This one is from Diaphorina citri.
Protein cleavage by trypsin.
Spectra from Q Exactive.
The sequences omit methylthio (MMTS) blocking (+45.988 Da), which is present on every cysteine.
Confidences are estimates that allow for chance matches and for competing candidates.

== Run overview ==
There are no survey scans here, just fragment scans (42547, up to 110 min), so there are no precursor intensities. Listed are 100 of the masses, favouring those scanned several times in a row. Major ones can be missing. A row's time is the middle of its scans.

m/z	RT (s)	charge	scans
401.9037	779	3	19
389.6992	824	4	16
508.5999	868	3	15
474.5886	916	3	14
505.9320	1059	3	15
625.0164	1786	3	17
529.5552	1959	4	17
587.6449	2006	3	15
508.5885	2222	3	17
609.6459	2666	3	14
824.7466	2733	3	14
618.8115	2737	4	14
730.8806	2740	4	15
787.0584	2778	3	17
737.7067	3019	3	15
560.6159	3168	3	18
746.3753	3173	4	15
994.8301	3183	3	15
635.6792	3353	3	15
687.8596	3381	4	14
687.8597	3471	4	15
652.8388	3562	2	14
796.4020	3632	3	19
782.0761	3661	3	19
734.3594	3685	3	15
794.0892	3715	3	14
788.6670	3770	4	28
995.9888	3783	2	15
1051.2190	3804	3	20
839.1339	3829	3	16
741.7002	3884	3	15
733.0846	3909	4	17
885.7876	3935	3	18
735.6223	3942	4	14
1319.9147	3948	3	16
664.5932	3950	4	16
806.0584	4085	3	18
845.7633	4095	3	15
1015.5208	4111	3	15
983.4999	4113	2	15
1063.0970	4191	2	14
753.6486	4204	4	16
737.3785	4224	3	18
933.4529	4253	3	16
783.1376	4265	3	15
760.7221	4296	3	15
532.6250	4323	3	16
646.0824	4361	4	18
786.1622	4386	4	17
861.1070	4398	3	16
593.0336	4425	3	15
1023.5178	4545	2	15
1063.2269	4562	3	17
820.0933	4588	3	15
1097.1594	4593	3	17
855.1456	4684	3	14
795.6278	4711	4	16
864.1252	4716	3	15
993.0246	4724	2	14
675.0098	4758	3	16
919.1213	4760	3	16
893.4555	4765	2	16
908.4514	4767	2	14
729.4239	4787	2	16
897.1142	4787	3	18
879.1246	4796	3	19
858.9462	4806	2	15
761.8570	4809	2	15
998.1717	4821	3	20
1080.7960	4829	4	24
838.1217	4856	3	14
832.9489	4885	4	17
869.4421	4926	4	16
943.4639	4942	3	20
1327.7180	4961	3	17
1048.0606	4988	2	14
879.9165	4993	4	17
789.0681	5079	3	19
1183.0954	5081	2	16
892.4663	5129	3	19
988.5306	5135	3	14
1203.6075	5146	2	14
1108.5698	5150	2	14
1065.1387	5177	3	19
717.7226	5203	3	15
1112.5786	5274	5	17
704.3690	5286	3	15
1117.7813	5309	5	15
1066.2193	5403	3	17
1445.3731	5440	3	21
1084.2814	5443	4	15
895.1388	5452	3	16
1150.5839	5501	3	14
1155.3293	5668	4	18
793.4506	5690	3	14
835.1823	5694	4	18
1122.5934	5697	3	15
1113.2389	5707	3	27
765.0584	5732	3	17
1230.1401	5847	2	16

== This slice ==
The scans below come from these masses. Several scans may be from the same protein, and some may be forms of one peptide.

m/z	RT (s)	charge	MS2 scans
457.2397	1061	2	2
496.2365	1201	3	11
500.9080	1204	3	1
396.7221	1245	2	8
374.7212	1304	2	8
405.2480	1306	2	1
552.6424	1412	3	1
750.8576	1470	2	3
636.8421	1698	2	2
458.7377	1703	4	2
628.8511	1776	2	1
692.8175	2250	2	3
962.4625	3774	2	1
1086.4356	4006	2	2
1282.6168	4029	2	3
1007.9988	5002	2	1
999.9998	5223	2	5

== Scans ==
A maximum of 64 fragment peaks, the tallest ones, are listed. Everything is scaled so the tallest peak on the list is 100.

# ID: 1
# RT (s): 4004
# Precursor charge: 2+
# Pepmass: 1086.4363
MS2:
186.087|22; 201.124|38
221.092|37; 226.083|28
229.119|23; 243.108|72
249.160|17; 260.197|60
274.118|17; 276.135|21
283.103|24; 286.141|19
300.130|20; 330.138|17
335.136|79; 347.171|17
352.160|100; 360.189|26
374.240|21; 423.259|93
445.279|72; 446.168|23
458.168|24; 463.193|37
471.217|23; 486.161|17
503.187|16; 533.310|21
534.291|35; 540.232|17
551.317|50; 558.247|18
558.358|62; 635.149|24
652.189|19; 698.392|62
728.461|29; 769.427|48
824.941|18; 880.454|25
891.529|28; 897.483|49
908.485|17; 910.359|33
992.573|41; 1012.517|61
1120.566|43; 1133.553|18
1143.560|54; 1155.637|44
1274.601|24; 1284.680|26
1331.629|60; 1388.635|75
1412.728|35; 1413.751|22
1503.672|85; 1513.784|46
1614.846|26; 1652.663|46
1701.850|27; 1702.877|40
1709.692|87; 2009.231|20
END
Putative peptide: YGNQGCN(+0.98)GGMMDQAFQYIK [0.99]
Matched peaks:
m/z 186.09: int(QG)
m/z 221.09: b2
m/z 243.11: int(NQ)
m/z 260.20: y2
m/z 276.14: int(FQ)
m/z 300.13: int(GNQ)
m/z 335.14: b3
m/z 347.17: int(QAF)
m/z 423.26: y3
m/z 446.17: b4-NH3
m/z 463.19: b4
m/z 503.19: b5-NH3
m/z 533.31: y4-H2O
m/z 534.29: y4-NH3
m/z 551.32: y4
m/z 652.19: b6-NH3
m/z 698.39: y5
m/z 769.43: y6
m/z 880.45: y7-NH3
m/z 897.48: y7
m/z 910.36: y16-H2O 2+
m/z 1012.52: y8
m/z 1143.56: y9
m/z 1274.60: y10
m/z 1331.63: y11
m/z 1388.64: y12
m/z 1503.67: y13
m/z 1652.66: y14
m/z 1709.69: y15

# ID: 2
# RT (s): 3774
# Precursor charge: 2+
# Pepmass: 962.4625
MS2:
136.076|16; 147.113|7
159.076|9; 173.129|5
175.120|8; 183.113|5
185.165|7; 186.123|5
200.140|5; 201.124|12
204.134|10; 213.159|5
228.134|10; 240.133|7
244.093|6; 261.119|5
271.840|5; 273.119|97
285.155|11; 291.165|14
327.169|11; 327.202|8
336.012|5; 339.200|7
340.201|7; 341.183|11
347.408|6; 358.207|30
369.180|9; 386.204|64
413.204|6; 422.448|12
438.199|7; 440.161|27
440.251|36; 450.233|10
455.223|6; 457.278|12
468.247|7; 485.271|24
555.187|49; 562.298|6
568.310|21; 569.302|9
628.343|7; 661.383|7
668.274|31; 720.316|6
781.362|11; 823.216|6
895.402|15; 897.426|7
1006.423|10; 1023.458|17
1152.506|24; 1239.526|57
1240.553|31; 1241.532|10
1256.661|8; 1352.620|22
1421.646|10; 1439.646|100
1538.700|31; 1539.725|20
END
Putative peptide: TGNLVSLSEQNLIDCSGK [0.99]
Matched peaks:
m/z 147.11: y1
m/z 159.08: b2
m/z 173.13: int(SL-CO)
m/z 183.11: int(SL-H2O)
m/z 185.17: int(LV-CO)
m/z 186.12: y2-H2O
m/z 200.14: int(NL-CO)
m/z 201.12: int(SL)
m/z 204.13: y2
m/z 213.16: int(LV)
m/z 228.13: int(NL)
m/z 273.12: b3
m/z 285.16: int(GNL)
m/z 291.17: y3
m/z 327.20: int(NLV)
m/z 358.21: a4
m/z 369.18: b4-NH3
m/z 386.20: b4
m/z 440.16: y4
m/z 457.28: a5
m/z 468.25: b5-NH3
m/z 485.27: b5
m/z 555.19: y5
m/z 668.27: y6
m/z 781.36: y7
m/z 895.40: y8
m/z 1006.42: y9-NH3
m/z 1023.46: y9
m/z 1152.51: y10
m/z 1239.53: y11
m/z 1256.66: b12
m/z 1352.62: y12
m/z 1421.65: y13-H2O
m/z 1439.65: y13
m/z 1538.70: y14

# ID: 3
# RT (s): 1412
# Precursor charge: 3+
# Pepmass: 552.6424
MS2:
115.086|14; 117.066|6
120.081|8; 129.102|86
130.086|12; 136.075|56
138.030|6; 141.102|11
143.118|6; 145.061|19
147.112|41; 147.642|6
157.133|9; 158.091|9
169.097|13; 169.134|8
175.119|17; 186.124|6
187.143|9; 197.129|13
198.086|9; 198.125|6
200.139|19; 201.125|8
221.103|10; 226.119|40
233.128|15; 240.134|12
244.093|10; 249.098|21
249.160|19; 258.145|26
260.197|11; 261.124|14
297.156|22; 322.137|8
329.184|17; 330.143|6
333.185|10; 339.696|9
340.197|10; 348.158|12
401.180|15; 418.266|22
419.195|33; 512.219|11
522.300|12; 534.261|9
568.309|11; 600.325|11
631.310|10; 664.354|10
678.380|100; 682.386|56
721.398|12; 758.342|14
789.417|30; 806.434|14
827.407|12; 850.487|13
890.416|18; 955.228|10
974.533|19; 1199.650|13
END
Putative peptide: SGLAKPQPAQPYSAIK [0.99]
Matched peaks:
m/z 117.07: a2
m/z 129.10: y1-H2O
m/z 130.09: y1-NH3
m/z 136.08: immonium Y
m/z 141.10: int(PA-CO)
m/z 145.06: b2
m/z 147.11: y1
m/z 169.10: int(PA)
m/z 198.13: int(PQ-CO)
m/z 200.14: int(AK)
m/z 201.13: y4-NH3 2+
m/z 226.12: int(PQ)
m/z 233.13: int(PY-CO)
m/z 240.13: b3-H2O
m/z 258.15: b3
m/z 260.20: y2
m/z 261.12: int(PY)
m/z 297.16: int(QPA)
m/z 329.18: b4
m/z 330.14: int(PYS-H2O)
m/z 333.19: b7-NH3 2+
m/z 339.70: y6 2+
m/z 348.16: int(PYS)
m/z 418.27: y4
m/z 419.20: int(PYSA)
m/z 600.33: y11 2+
m/z 678.38: y6
m/z 682.39: b7
m/z 789.42: y7-NH3
m/z 806.43: y7
m/z 850.49: b9
m/z 974.53: y9
m/z 1199.65: y11

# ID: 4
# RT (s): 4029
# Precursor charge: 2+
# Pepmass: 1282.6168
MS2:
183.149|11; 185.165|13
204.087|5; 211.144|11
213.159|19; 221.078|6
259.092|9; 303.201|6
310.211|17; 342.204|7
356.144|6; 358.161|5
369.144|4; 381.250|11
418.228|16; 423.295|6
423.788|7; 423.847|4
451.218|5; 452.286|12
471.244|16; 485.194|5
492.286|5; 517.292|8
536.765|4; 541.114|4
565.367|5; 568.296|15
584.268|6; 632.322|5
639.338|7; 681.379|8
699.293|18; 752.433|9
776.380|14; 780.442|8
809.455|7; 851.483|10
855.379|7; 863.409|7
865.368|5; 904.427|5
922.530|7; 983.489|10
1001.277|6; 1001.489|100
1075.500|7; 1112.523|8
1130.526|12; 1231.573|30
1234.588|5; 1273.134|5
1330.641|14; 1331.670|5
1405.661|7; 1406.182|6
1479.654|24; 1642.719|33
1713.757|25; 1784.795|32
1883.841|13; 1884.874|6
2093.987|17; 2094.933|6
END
Putative peptide: LVEEPIVAAYCVTEPGAGSDVN(+0.98)GVK [0.99]
Matched peaks:
m/z 183.15: int(PI-CO)
m/z 185.17: a2
m/z 211.14: int(PI)
m/z 213.16: b2
m/z 259.09: int(EE)
m/z 303.20: y3
m/z 310.21: int(PIV)
m/z 342.20: b3
m/z 356.14: int(EEP)
m/z 358.16: int(VEE)
m/z 381.25: int(PIVA)
m/z 418.23: y4
m/z 452.29: int(PIVAA)
m/z 471.24: b4
m/z 485.19: int(PGAGSD)
m/z 517.29: y5
m/z 568.30: b5
m/z 632.32: y6
m/z 681.38: b6
m/z 776.38: y8
m/z 780.44: b7
m/z 851.48: b8
m/z 904.43: y10
m/z 922.53: b9
m/z 983.49: y11-H2O
m/z 1001.49: y11
m/z 1112.52: y12-H2O
m/z 1130.53: y12
m/z 1231.57: y13
m/z 1234.59: b11
m/z 1330.64: y14
m/z 1479.65: y15
m/z 1642.72: y16
m/z 1713.76: y17
m/z 1784.80: y18
m/z 1883.84: y19
m/z 2093.99: y21

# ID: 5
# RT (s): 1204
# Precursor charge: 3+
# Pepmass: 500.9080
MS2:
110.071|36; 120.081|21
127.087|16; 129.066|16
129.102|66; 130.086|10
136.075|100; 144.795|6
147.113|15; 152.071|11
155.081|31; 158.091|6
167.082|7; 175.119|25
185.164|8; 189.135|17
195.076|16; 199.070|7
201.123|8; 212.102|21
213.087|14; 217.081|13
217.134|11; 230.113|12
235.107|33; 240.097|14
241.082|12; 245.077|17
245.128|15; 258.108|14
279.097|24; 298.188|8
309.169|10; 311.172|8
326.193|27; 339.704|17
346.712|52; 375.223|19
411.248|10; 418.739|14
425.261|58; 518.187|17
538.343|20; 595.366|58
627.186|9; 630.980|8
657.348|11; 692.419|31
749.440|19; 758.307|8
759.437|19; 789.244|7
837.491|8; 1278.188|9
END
Putative peptide: QEYDESGPGIVHR(+14.02) [0.80]
Matched peaks:
m/z 110.07: immonium H
m/z 127.09: int(GP-CO)
m/z 136.08: immonium Y
m/z 155.08: int(GP)
m/z 189.14: y1
m/z 199.07: int(ES-H2O)
m/z 212.10: int(GPG)
m/z 217.08: int(ES)
m/z 230.11: a2
m/z 240.10: b2-H2O
m/z 241.08: b2-NH3
m/z 245.08: int(DE)
m/z 258.11: b2
m/z 279.10: int(YD)
m/z 298.19: y5 2+
m/z 309.17: y2-NH3
m/z 326.19: y2
m/z 346.71: y6 2+
m/z 375.22: y7 2+
m/z 418.74: y8 2+
m/z 425.26: y3
m/z 518.19: b4-H2O
m/z 538.34: y4
m/z 595.37: y5
m/z 692.42: y6
m/z 749.44: y7

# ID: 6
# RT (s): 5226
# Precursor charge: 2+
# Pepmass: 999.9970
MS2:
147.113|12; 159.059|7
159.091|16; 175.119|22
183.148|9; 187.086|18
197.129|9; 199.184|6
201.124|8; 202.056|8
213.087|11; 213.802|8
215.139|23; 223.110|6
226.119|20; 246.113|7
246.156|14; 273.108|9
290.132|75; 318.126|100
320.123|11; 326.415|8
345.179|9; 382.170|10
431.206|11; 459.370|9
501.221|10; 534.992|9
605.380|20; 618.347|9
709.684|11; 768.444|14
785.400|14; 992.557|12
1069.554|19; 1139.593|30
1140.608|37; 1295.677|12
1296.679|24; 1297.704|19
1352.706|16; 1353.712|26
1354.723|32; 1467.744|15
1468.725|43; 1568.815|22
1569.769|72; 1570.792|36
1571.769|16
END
Putative peptide: MWITNGGVAN(+0.98)WYFVLAR [0.90]
Matched peaks:
m/z 159.09: immonium W
m/z 175.12: y1
m/z 246.16: y2
m/z 290.13: a2
m/z 318.13: b2
m/z 431.21: b3
m/z 605.38: y5
m/z 768.44: y6
m/z 1069.55: y8
m/z 1296.68: y11
m/z 1353.71: y12
m/z 1354.72: y12 iso1
m/z 1467.74: y13
m/z 1568.82: y14

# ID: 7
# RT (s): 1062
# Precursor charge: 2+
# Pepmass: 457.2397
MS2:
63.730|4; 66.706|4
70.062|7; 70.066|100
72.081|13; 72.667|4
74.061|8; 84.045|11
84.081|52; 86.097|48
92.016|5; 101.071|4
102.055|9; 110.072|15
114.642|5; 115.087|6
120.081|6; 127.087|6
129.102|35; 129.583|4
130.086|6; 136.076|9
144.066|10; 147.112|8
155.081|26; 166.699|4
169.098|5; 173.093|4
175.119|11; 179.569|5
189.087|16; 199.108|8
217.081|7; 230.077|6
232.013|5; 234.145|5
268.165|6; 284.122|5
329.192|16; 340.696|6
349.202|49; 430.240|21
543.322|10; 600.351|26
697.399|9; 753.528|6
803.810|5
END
Putative peptide: DTPGLTPGR [0.99]
Matched peaks:
m/z 70.07: immonium P
m/z 74.06: immonium T
m/z 86.10: immonium L/I
m/z 127.09: int(PG-CO)
m/z 155.08: int(PG)
m/z 175.12: y1
m/z 189.09: a2
m/z 199.11: int(TP)
m/z 217.08: b2
m/z 268.17: int(PGL)
m/z 329.19: y3
m/z 349.20: y7 2+
m/z 430.24: y4
m/z 543.32: y5
m/z 600.35: y6
m/z 697.40: y7

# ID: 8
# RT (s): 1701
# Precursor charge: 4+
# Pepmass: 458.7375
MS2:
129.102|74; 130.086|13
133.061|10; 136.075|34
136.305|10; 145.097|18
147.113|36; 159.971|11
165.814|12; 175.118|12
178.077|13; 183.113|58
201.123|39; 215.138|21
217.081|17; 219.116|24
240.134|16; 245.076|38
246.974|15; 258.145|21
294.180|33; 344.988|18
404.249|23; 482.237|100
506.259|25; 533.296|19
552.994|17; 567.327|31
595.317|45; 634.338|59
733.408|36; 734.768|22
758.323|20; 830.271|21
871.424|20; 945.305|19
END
Putative peptide: no confident match

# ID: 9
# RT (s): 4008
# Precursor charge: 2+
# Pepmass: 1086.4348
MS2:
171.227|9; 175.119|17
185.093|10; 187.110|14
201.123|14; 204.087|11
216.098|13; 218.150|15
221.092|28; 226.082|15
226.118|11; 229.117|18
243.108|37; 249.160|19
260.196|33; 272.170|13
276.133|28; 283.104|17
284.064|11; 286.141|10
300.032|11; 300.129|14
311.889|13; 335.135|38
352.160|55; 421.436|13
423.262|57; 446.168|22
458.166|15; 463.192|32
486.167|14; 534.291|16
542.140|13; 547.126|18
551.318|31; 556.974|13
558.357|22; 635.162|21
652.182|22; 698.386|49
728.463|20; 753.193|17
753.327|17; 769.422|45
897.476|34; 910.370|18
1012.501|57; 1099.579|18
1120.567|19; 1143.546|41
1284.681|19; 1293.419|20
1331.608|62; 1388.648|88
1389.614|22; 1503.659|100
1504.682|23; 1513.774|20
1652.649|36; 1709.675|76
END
The same precursor as scan 1 and at about the same time. The peaks in common include scan 1's y6, y7, y8, y9, y11, y13, y14 and y15.
Putative peptide: YGNQGCN(+0.98)GGMMDQAFQYIK [0.90]
Matched peaks:
m/z 221.09: b2
m/z 243.11: int(NQ)
m/z 260.20: y2
m/z 276.13: int(FQ)
m/z 300.13: int(GNQ)
m/z 335.14: b3
m/z 423.26: y3
m/z 446.17: b4-NH3
m/z 463.19: b4
m/z 534.29: y4-NH3
m/z 551.32: y4
m/z 652.18: b6-NH3
m/z 698.39: y5
m/z 769.42: y6
m/z 897.48: y7
m/z 910.37: y16-H2O 2+
m/z 1012.50: y8
m/z 1143.55: y9
m/z 1331.61: y11
m/z 1503.66: y13
m/z 1652.65: y14
m/z 1709.68: y15

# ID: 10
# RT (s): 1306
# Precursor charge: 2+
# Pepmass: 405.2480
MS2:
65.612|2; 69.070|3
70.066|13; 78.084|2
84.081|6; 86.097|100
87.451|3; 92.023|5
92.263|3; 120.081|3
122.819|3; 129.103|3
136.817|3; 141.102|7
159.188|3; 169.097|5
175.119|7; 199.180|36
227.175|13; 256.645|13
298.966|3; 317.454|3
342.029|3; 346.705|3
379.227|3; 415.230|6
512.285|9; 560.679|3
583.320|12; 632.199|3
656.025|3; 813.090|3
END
Putative peptide: IIAPPE(+14.02)R [0.90]
Matched peaks:
m/z 70.07: immonium P
m/z 86.10: immonium L/I
m/z 141.10: int(AP-CO)
m/z 169.10: int(AP)
m/z 175.12: y1
m/z 199.18: a2
m/z 227.18: b2
m/z 256.65: y4 2+
m/z 415.23: y3
m/z 512.29: y4
m/z 583.32: y5

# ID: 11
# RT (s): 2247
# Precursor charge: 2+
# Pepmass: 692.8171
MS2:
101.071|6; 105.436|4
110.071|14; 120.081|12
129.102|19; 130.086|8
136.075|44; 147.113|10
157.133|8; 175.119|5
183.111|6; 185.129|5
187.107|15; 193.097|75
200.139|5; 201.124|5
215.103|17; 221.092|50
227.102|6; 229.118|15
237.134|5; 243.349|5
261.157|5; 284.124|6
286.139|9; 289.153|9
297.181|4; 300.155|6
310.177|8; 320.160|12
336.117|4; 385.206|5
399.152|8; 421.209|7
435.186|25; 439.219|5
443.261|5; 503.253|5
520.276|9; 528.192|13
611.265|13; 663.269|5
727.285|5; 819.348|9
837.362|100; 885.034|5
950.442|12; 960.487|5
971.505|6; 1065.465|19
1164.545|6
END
Putative peptide: GYVDIPEGDEYK [0.99]
Matched peaks:
m/z 129.10: y1-H2O
m/z 130.09: y1-NH3
m/z 136.08: immonium Y
m/z 147.11: y1
m/z 187.11: int(VD-CO)
m/z 193.10: a2
m/z 201.12: int(DI-CO)
m/z 215.10: int(VD)
m/z 221.09: b2
m/z 227.10: int(PE)
m/z 229.12: int(DI)
m/z 284.12: int(PEG)
m/z 310.18: y2
m/z 320.16: b3
m/z 399.15: int(PEGD)
m/z 421.21: y3-H2O
m/z 435.19: b4
m/z 439.22: y3
m/z 528.19: int(PEGDE)
m/z 611.27: y5
m/z 819.35: y7-H2O
m/z 837.36: y7
m/z 950.44: y8
m/z 1065.47: y9
m/z 1164.55: y10

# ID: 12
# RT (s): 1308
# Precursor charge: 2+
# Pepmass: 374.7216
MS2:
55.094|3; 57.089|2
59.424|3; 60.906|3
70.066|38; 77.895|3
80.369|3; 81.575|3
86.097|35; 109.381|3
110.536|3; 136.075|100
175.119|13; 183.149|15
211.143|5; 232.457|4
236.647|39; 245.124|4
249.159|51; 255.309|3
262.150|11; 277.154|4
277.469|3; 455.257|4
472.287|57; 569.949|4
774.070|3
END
Putative peptide: unassigned

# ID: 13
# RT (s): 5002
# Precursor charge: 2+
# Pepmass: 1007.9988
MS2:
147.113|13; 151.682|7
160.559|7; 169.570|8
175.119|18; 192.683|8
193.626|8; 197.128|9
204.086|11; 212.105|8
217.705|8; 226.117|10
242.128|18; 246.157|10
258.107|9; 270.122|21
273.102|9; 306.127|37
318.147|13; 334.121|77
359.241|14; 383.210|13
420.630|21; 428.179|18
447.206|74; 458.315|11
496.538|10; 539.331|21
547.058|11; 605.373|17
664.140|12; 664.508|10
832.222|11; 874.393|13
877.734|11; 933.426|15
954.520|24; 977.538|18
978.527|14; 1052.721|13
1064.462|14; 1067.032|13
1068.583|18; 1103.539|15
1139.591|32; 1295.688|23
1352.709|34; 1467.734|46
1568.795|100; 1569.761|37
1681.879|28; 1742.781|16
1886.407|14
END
Compared with scan 6, the neutral mass is about 16.00 Da heavier. Shared peaks include scan 6's y1, y2, y5, y13 and y14. Shifted by that mass: scan 6's b2 to 334.12, b3 to 447.21.
Putative peptide: M(+15.99)WITN(+0.98)GGVANWYFVLAR [0.95]
Matched peaks:
m/z 175.12: y1
m/z 246.16: y2
m/z 270.12: b2-CH4SO
m/z 306.13: a2
m/z 334.12: b2
m/z 359.24: y3
m/z 383.21: b3-CH4SO
m/z 447.21: b3
m/z 458.32: y4
m/z 605.37: y5
m/z 954.52: y7
m/z 1068.58: y8
m/z 1139.59: y9
m/z 1295.69: y11
m/z 1352.71: y12
m/z 1467.73: y13
m/z 1568.80: y14
m/z 1681.88: y15

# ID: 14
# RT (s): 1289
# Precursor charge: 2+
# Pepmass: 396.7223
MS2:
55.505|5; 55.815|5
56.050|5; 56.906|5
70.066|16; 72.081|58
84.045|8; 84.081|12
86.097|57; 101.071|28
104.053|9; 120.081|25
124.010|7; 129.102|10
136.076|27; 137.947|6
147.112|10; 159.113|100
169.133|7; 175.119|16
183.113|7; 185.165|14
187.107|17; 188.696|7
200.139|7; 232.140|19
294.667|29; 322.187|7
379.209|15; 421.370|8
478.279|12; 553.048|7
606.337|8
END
Putative peptide: SVQVFGR [0.99]
Matched peaks:
m/z 72.08: immonium V
m/z 84.05: immonium Q-NH3
m/z 101.07: immonium Q
m/z 120.08: immonium F
m/z 159.11: a2
m/z 175.12: y1
m/z 187.11: b2
m/z 232.14: y2
m/z 379.21: y3
m/z 478.28: y4
m/z 606.34: y5

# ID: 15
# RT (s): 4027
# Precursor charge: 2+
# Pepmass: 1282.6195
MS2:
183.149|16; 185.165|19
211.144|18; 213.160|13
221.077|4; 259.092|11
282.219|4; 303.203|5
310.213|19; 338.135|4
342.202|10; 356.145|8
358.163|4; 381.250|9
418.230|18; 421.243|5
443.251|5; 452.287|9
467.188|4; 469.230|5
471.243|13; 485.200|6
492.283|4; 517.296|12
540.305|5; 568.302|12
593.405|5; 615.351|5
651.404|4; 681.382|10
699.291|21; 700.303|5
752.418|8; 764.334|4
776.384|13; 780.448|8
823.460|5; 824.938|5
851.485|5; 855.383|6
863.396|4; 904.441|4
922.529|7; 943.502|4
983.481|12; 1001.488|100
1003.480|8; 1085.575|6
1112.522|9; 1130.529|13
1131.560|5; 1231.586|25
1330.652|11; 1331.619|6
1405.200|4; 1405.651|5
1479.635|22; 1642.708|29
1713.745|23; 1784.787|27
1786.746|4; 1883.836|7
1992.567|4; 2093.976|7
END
The same precursor as scan 4 and at about the same time. Shared peaks include that scan's y13, y14, y15, y16, y17, y18, y19 and y21.
Putative peptide: LVEEPIVAAYCVTEPGAGSDVN(+0.98)GVK [0.99]
Matched peaks:
m/z 183.15: int(PI-CO)
m/z 185.17: a2
m/z 211.14: int(PI)
m/z 213.16: b2
m/z 259.09: int(EE)
m/z 303.20: y3
m/z 310.21: int(PIV)
m/z 338.14: int(EEP-H2O)
m/z 342.20: b3
m/z 356.15: int(EEP)
m/z 358.16: int(VEE)
m/z 381.25: int(PIVA)
m/z 418.23: y4
m/z 443.25: a4
m/z 452.29: int(PIVAA)
m/z 469.23: int(EEPI)
m/z 471.24: b4
m/z 485.20: int(PGAGSD)
m/z 517.30: y5
m/z 540.31: a5
m/z 568.30: b5
m/z 615.35: int(PIVAAY)
m/z 681.38: b6
m/z 776.38: y8
m/z 780.45: b7
m/z 851.49: b8
m/z 904.44: y10
m/z 922.53: b9
m/z 983.48: y11-H2O
m/z 1001.49: y11
m/z 1085.58: b10
m/z 1112.52: y12-H2O
m/z 1130.53: y12
m/z 1231.59: y13
m/z 1330.65: y14
m/z 1479.64: y15
m/z 1642.71: y16
m/z 1713.75: y17
m/z 1784.79: y18
m/z 1883.84: y19
m/z 2093.98: y21

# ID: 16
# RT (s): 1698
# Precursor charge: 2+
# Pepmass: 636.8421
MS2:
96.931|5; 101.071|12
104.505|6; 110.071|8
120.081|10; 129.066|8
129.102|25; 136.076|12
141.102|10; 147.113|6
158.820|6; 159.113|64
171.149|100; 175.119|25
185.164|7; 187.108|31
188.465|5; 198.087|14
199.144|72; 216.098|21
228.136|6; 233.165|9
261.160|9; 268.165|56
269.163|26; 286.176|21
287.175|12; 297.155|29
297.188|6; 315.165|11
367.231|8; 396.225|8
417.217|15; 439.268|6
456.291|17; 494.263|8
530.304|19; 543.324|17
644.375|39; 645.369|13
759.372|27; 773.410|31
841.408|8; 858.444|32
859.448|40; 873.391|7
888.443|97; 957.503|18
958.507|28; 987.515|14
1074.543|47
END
Putative peptide: no reliable match

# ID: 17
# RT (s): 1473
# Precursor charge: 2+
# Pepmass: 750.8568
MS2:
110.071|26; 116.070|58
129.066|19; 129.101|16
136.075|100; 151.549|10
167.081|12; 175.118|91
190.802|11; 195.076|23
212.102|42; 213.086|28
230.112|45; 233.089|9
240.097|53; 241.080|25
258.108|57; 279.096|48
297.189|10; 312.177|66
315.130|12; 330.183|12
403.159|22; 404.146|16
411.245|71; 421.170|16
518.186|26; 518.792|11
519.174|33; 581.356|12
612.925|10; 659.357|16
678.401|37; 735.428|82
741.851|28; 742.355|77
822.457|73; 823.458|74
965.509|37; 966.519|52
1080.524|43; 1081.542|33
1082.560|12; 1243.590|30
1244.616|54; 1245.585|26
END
Putative peptide: QEYDE(+14.02)SGPGIVHR [0.90]
Matched peaks:
m/z 110.07: immonium H
m/z 136.08: immonium Y
m/z 175.12: y1
m/z 212.10: int(GPG)
m/z 230.11: a2
m/z 240.10: b2-H2O
m/z 241.08: b2-NH3
m/z 258.11: b2
m/z 279.10: int(YD)
m/z 312.18: y2
m/z 403.16: b3-H2O
m/z 404.15: b3-NH3
m/z 411.25: y3
m/z 421.17: b3
m/z 518.19: b4-H2O
m/z 519.17: b4-NH3
m/z 581.36: y5
m/z 678.40: y6
m/z 735.43: y7
m/z 741.85: prec-H2O 2+
m/z 822.46: y8
m/z 823.46: y8 iso1
m/z 965.51: y9
m/z 1080.52: y10
m/z 1243.59: y11

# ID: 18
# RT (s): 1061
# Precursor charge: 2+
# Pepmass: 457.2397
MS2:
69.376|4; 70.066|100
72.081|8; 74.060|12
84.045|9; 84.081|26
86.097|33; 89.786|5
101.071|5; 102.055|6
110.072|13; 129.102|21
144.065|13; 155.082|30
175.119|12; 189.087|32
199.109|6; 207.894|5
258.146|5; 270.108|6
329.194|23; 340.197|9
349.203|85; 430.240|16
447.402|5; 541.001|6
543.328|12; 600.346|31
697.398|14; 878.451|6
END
Same precursor as scan 7 and at about the same time. The peaks in common include that scan's y1, y3, y4, y5, y6, y7 and y7 2+.
Putative peptide: DTPGLTPGR [0.99]
Matched peaks:
m/z 70.07: immonium P
m/z 74.06: immonium T
m/z 86.10: immonium L/I
m/z 155.08: int(PG)
m/z 175.12: y1
m/z 189.09: a2
m/z 199.11: int(TP)
m/z 329.19: y3
m/z 340.20: y7-H2O 2+
m/z 349.20: y7 2+
m/z 430.24: y4
m/z 543.33: y5
m/z 600.35: y6
m/z 697.40: y7

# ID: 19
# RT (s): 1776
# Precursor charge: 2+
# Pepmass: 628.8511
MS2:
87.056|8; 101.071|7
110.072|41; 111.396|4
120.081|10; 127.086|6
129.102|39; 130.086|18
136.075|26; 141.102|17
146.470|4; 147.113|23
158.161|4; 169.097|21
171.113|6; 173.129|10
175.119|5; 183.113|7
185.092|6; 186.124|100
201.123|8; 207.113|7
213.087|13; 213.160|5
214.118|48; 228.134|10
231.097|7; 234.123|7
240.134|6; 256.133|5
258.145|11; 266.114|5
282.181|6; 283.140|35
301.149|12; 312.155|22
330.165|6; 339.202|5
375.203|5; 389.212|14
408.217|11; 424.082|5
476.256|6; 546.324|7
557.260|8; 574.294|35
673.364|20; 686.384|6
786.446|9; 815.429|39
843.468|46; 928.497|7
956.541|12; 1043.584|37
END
Putative peptide: NVSIGLVGQNQK [0.99]
Matched peaks:
m/z 87.06: a1
m/z 101.07: immonium Q
m/z 129.10: y1-H2O
m/z 130.09: y1-NH3
m/z 147.11: y1
m/z 171.11: int(IG)
m/z 173.13: int(SI-CO)
m/z 183.11: int(SI-H2O)
m/z 186.12: a2
m/z 201.12: int(SI)
m/z 213.16: int(LV)
m/z 214.12: b2
m/z 258.15: y2-NH3
m/z 283.14: b3-H2O
m/z 301.15: b3
m/z 389.21: y3
m/z 574.29: y5
m/z 673.36: y6
m/z 786.45: y7
m/z 843.47: y8
m/z 956.54: y9
m/z 1043.58: y10

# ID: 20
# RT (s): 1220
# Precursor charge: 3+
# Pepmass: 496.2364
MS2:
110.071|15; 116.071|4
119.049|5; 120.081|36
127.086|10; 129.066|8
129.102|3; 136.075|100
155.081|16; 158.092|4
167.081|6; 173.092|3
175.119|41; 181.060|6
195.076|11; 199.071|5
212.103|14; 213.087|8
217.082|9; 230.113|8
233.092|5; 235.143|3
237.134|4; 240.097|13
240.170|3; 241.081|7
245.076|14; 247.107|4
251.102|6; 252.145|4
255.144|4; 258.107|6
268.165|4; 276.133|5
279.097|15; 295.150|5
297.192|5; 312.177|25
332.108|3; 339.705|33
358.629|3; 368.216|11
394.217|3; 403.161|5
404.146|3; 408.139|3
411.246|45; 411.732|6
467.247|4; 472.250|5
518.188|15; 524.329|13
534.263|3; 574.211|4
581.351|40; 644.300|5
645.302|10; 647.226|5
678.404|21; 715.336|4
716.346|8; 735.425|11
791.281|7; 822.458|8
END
Against scan 17, the neutral mass is about 14.01 Da lighter. Recurring here: scan 17's b2, y1, y2, y3, y5, y6, y7 and y8.
Putative peptide: QEYDESGPGIVHR [0.99]
Matched peaks:
m/z 110.07: immonium H
m/z 127.09: int(GP-CO)
m/z 136.08: immonium Y
m/z 155.08: int(GP)
m/z 158.09: y1-NH3
m/z 175.12: y1
m/z 199.07: int(ES-H2O)
m/z 212.10: int(GPG)
m/z 217.08: int(ES)
m/z 230.11: a2
m/z 237.13: int(VH)
m/z 240.10: b2-H2O
m/z 241.08: b2-NH3
m/z 245.08: int(DE)
m/z 251.10: int(YD-CO)
m/z 258.11: b2
m/z 268.17: int(PGI)
m/z 279.10: int(YD)
m/z 295.15: y2-NH3
m/z 312.18: y2
m/z 332.11: int(DES)
m/z 339.71: y6 2+
m/z 368.22: y7 2+
m/z 394.22: y3-NH3
m/z 403.16: b3-H2O
m/z 404.15: b3-NH3
m/z 408.14: int(EYD)
m/z 411.25: y3
m/z 411.73: y8 2+
m/z 467.25: y9-H2O 2+
m/z 518.19: b4-H2O
m/z 524.33: y4
m/z 581.35: y5
m/z 647.23: b5-H2O
m/z 678.40: y6
m/z 735.43: y7
m/z 791.28: b7-H2O
m/z 822.46: y8

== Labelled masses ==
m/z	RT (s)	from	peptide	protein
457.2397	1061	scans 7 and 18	DTPGLTPGR	Medium-chain specific acyl-CoA dehydrogenase, mitochondrial (A0A3Q0IKI2)
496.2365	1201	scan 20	QEYDESGPGIVHR	Actin, muscle isoform X1 (A0A1S3CVP9)
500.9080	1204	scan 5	QEYDESGPGIVHR(+14.02) (uncertain)	Actin, muscle isoform X1 (A0A1S3CVP9), if the peptide is right
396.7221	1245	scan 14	SVQVFGR	Small ribosomal subunit protein uS9 (A0A3Q0ISW2)
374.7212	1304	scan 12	unknown	-
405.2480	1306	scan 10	IIAPPE(+14.02)R	Actin, muscle isoform X1 (A0A1S3CVP9)
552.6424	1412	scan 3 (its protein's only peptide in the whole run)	SGLAKPQPAQPYSAIK	Uncharacterized protein LOC103519250 (A0A1S3DJY7) (rests on one peptide)
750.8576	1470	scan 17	QEYDE(+14.02)SGPGIVHR	Actin, muscle isoform X1 (A0A1S3CVP9)
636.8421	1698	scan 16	unknown	-
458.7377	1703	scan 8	unknown	-
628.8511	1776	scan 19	NVSIGLVGQNQK	Proteasome subunit alpha type (A0A3Q0IZJ2)
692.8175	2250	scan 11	GYVDIPEGDEYK	Cathepsin L-like protein (A0A6G7S618)
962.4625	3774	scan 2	TGNLVSLSEQNLIDCSGK	Cathepsin L-like protein (A0A6G7S618)
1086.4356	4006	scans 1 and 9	YGNQGCN(+0.98)GGMMDQAFQYIK	Cathepsin L-like protein (A0A6G7S618)
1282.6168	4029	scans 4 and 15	LVEEPIVAAYCVTEPGAGSDVN(+0.98)GVK	Medium-chain specific acyl-CoA dehydrogenase, mitochondrial (A0A3Q0IKI2)
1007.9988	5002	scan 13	M(+15.99)WITN(+0.98)GGVANWYFVLAR	Medium-chain specific acyl-CoA dehydrogenase, mitochondrial (A0A3Q0IKI2)
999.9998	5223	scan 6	MWITNGGVAN(+0.98)WYFVLAR	Medium-chain specific acyl-CoA dehydrogenase, mitochondrial (A0A3Q0IKI2)

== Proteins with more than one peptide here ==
- Scans 1, 2, 9 and 11: 3 peptides of Cathepsin L-like protein (A0A6G7S618). These scans cover residues 160-196 and 229-240 of its 336 residues.
- Scans 4, 6, 7, 13, 15 and 18: 3 peptides of Medium-chain specific acyl-CoA dehydrogenase, mitochondrial (LOC103505664, A0A3Q0IKI2). These scans cover residues 19-43, 60-76 and 97-105 of its 277 residues.
- Scans 10, 17 and 20: 2 peptides of Actin, muscle isoform X1 (LOC103506086, A0A1S3CVP9). These scans cover residues 330-336 and 361-373 of its 376 residues. Scan 5 may belong here too.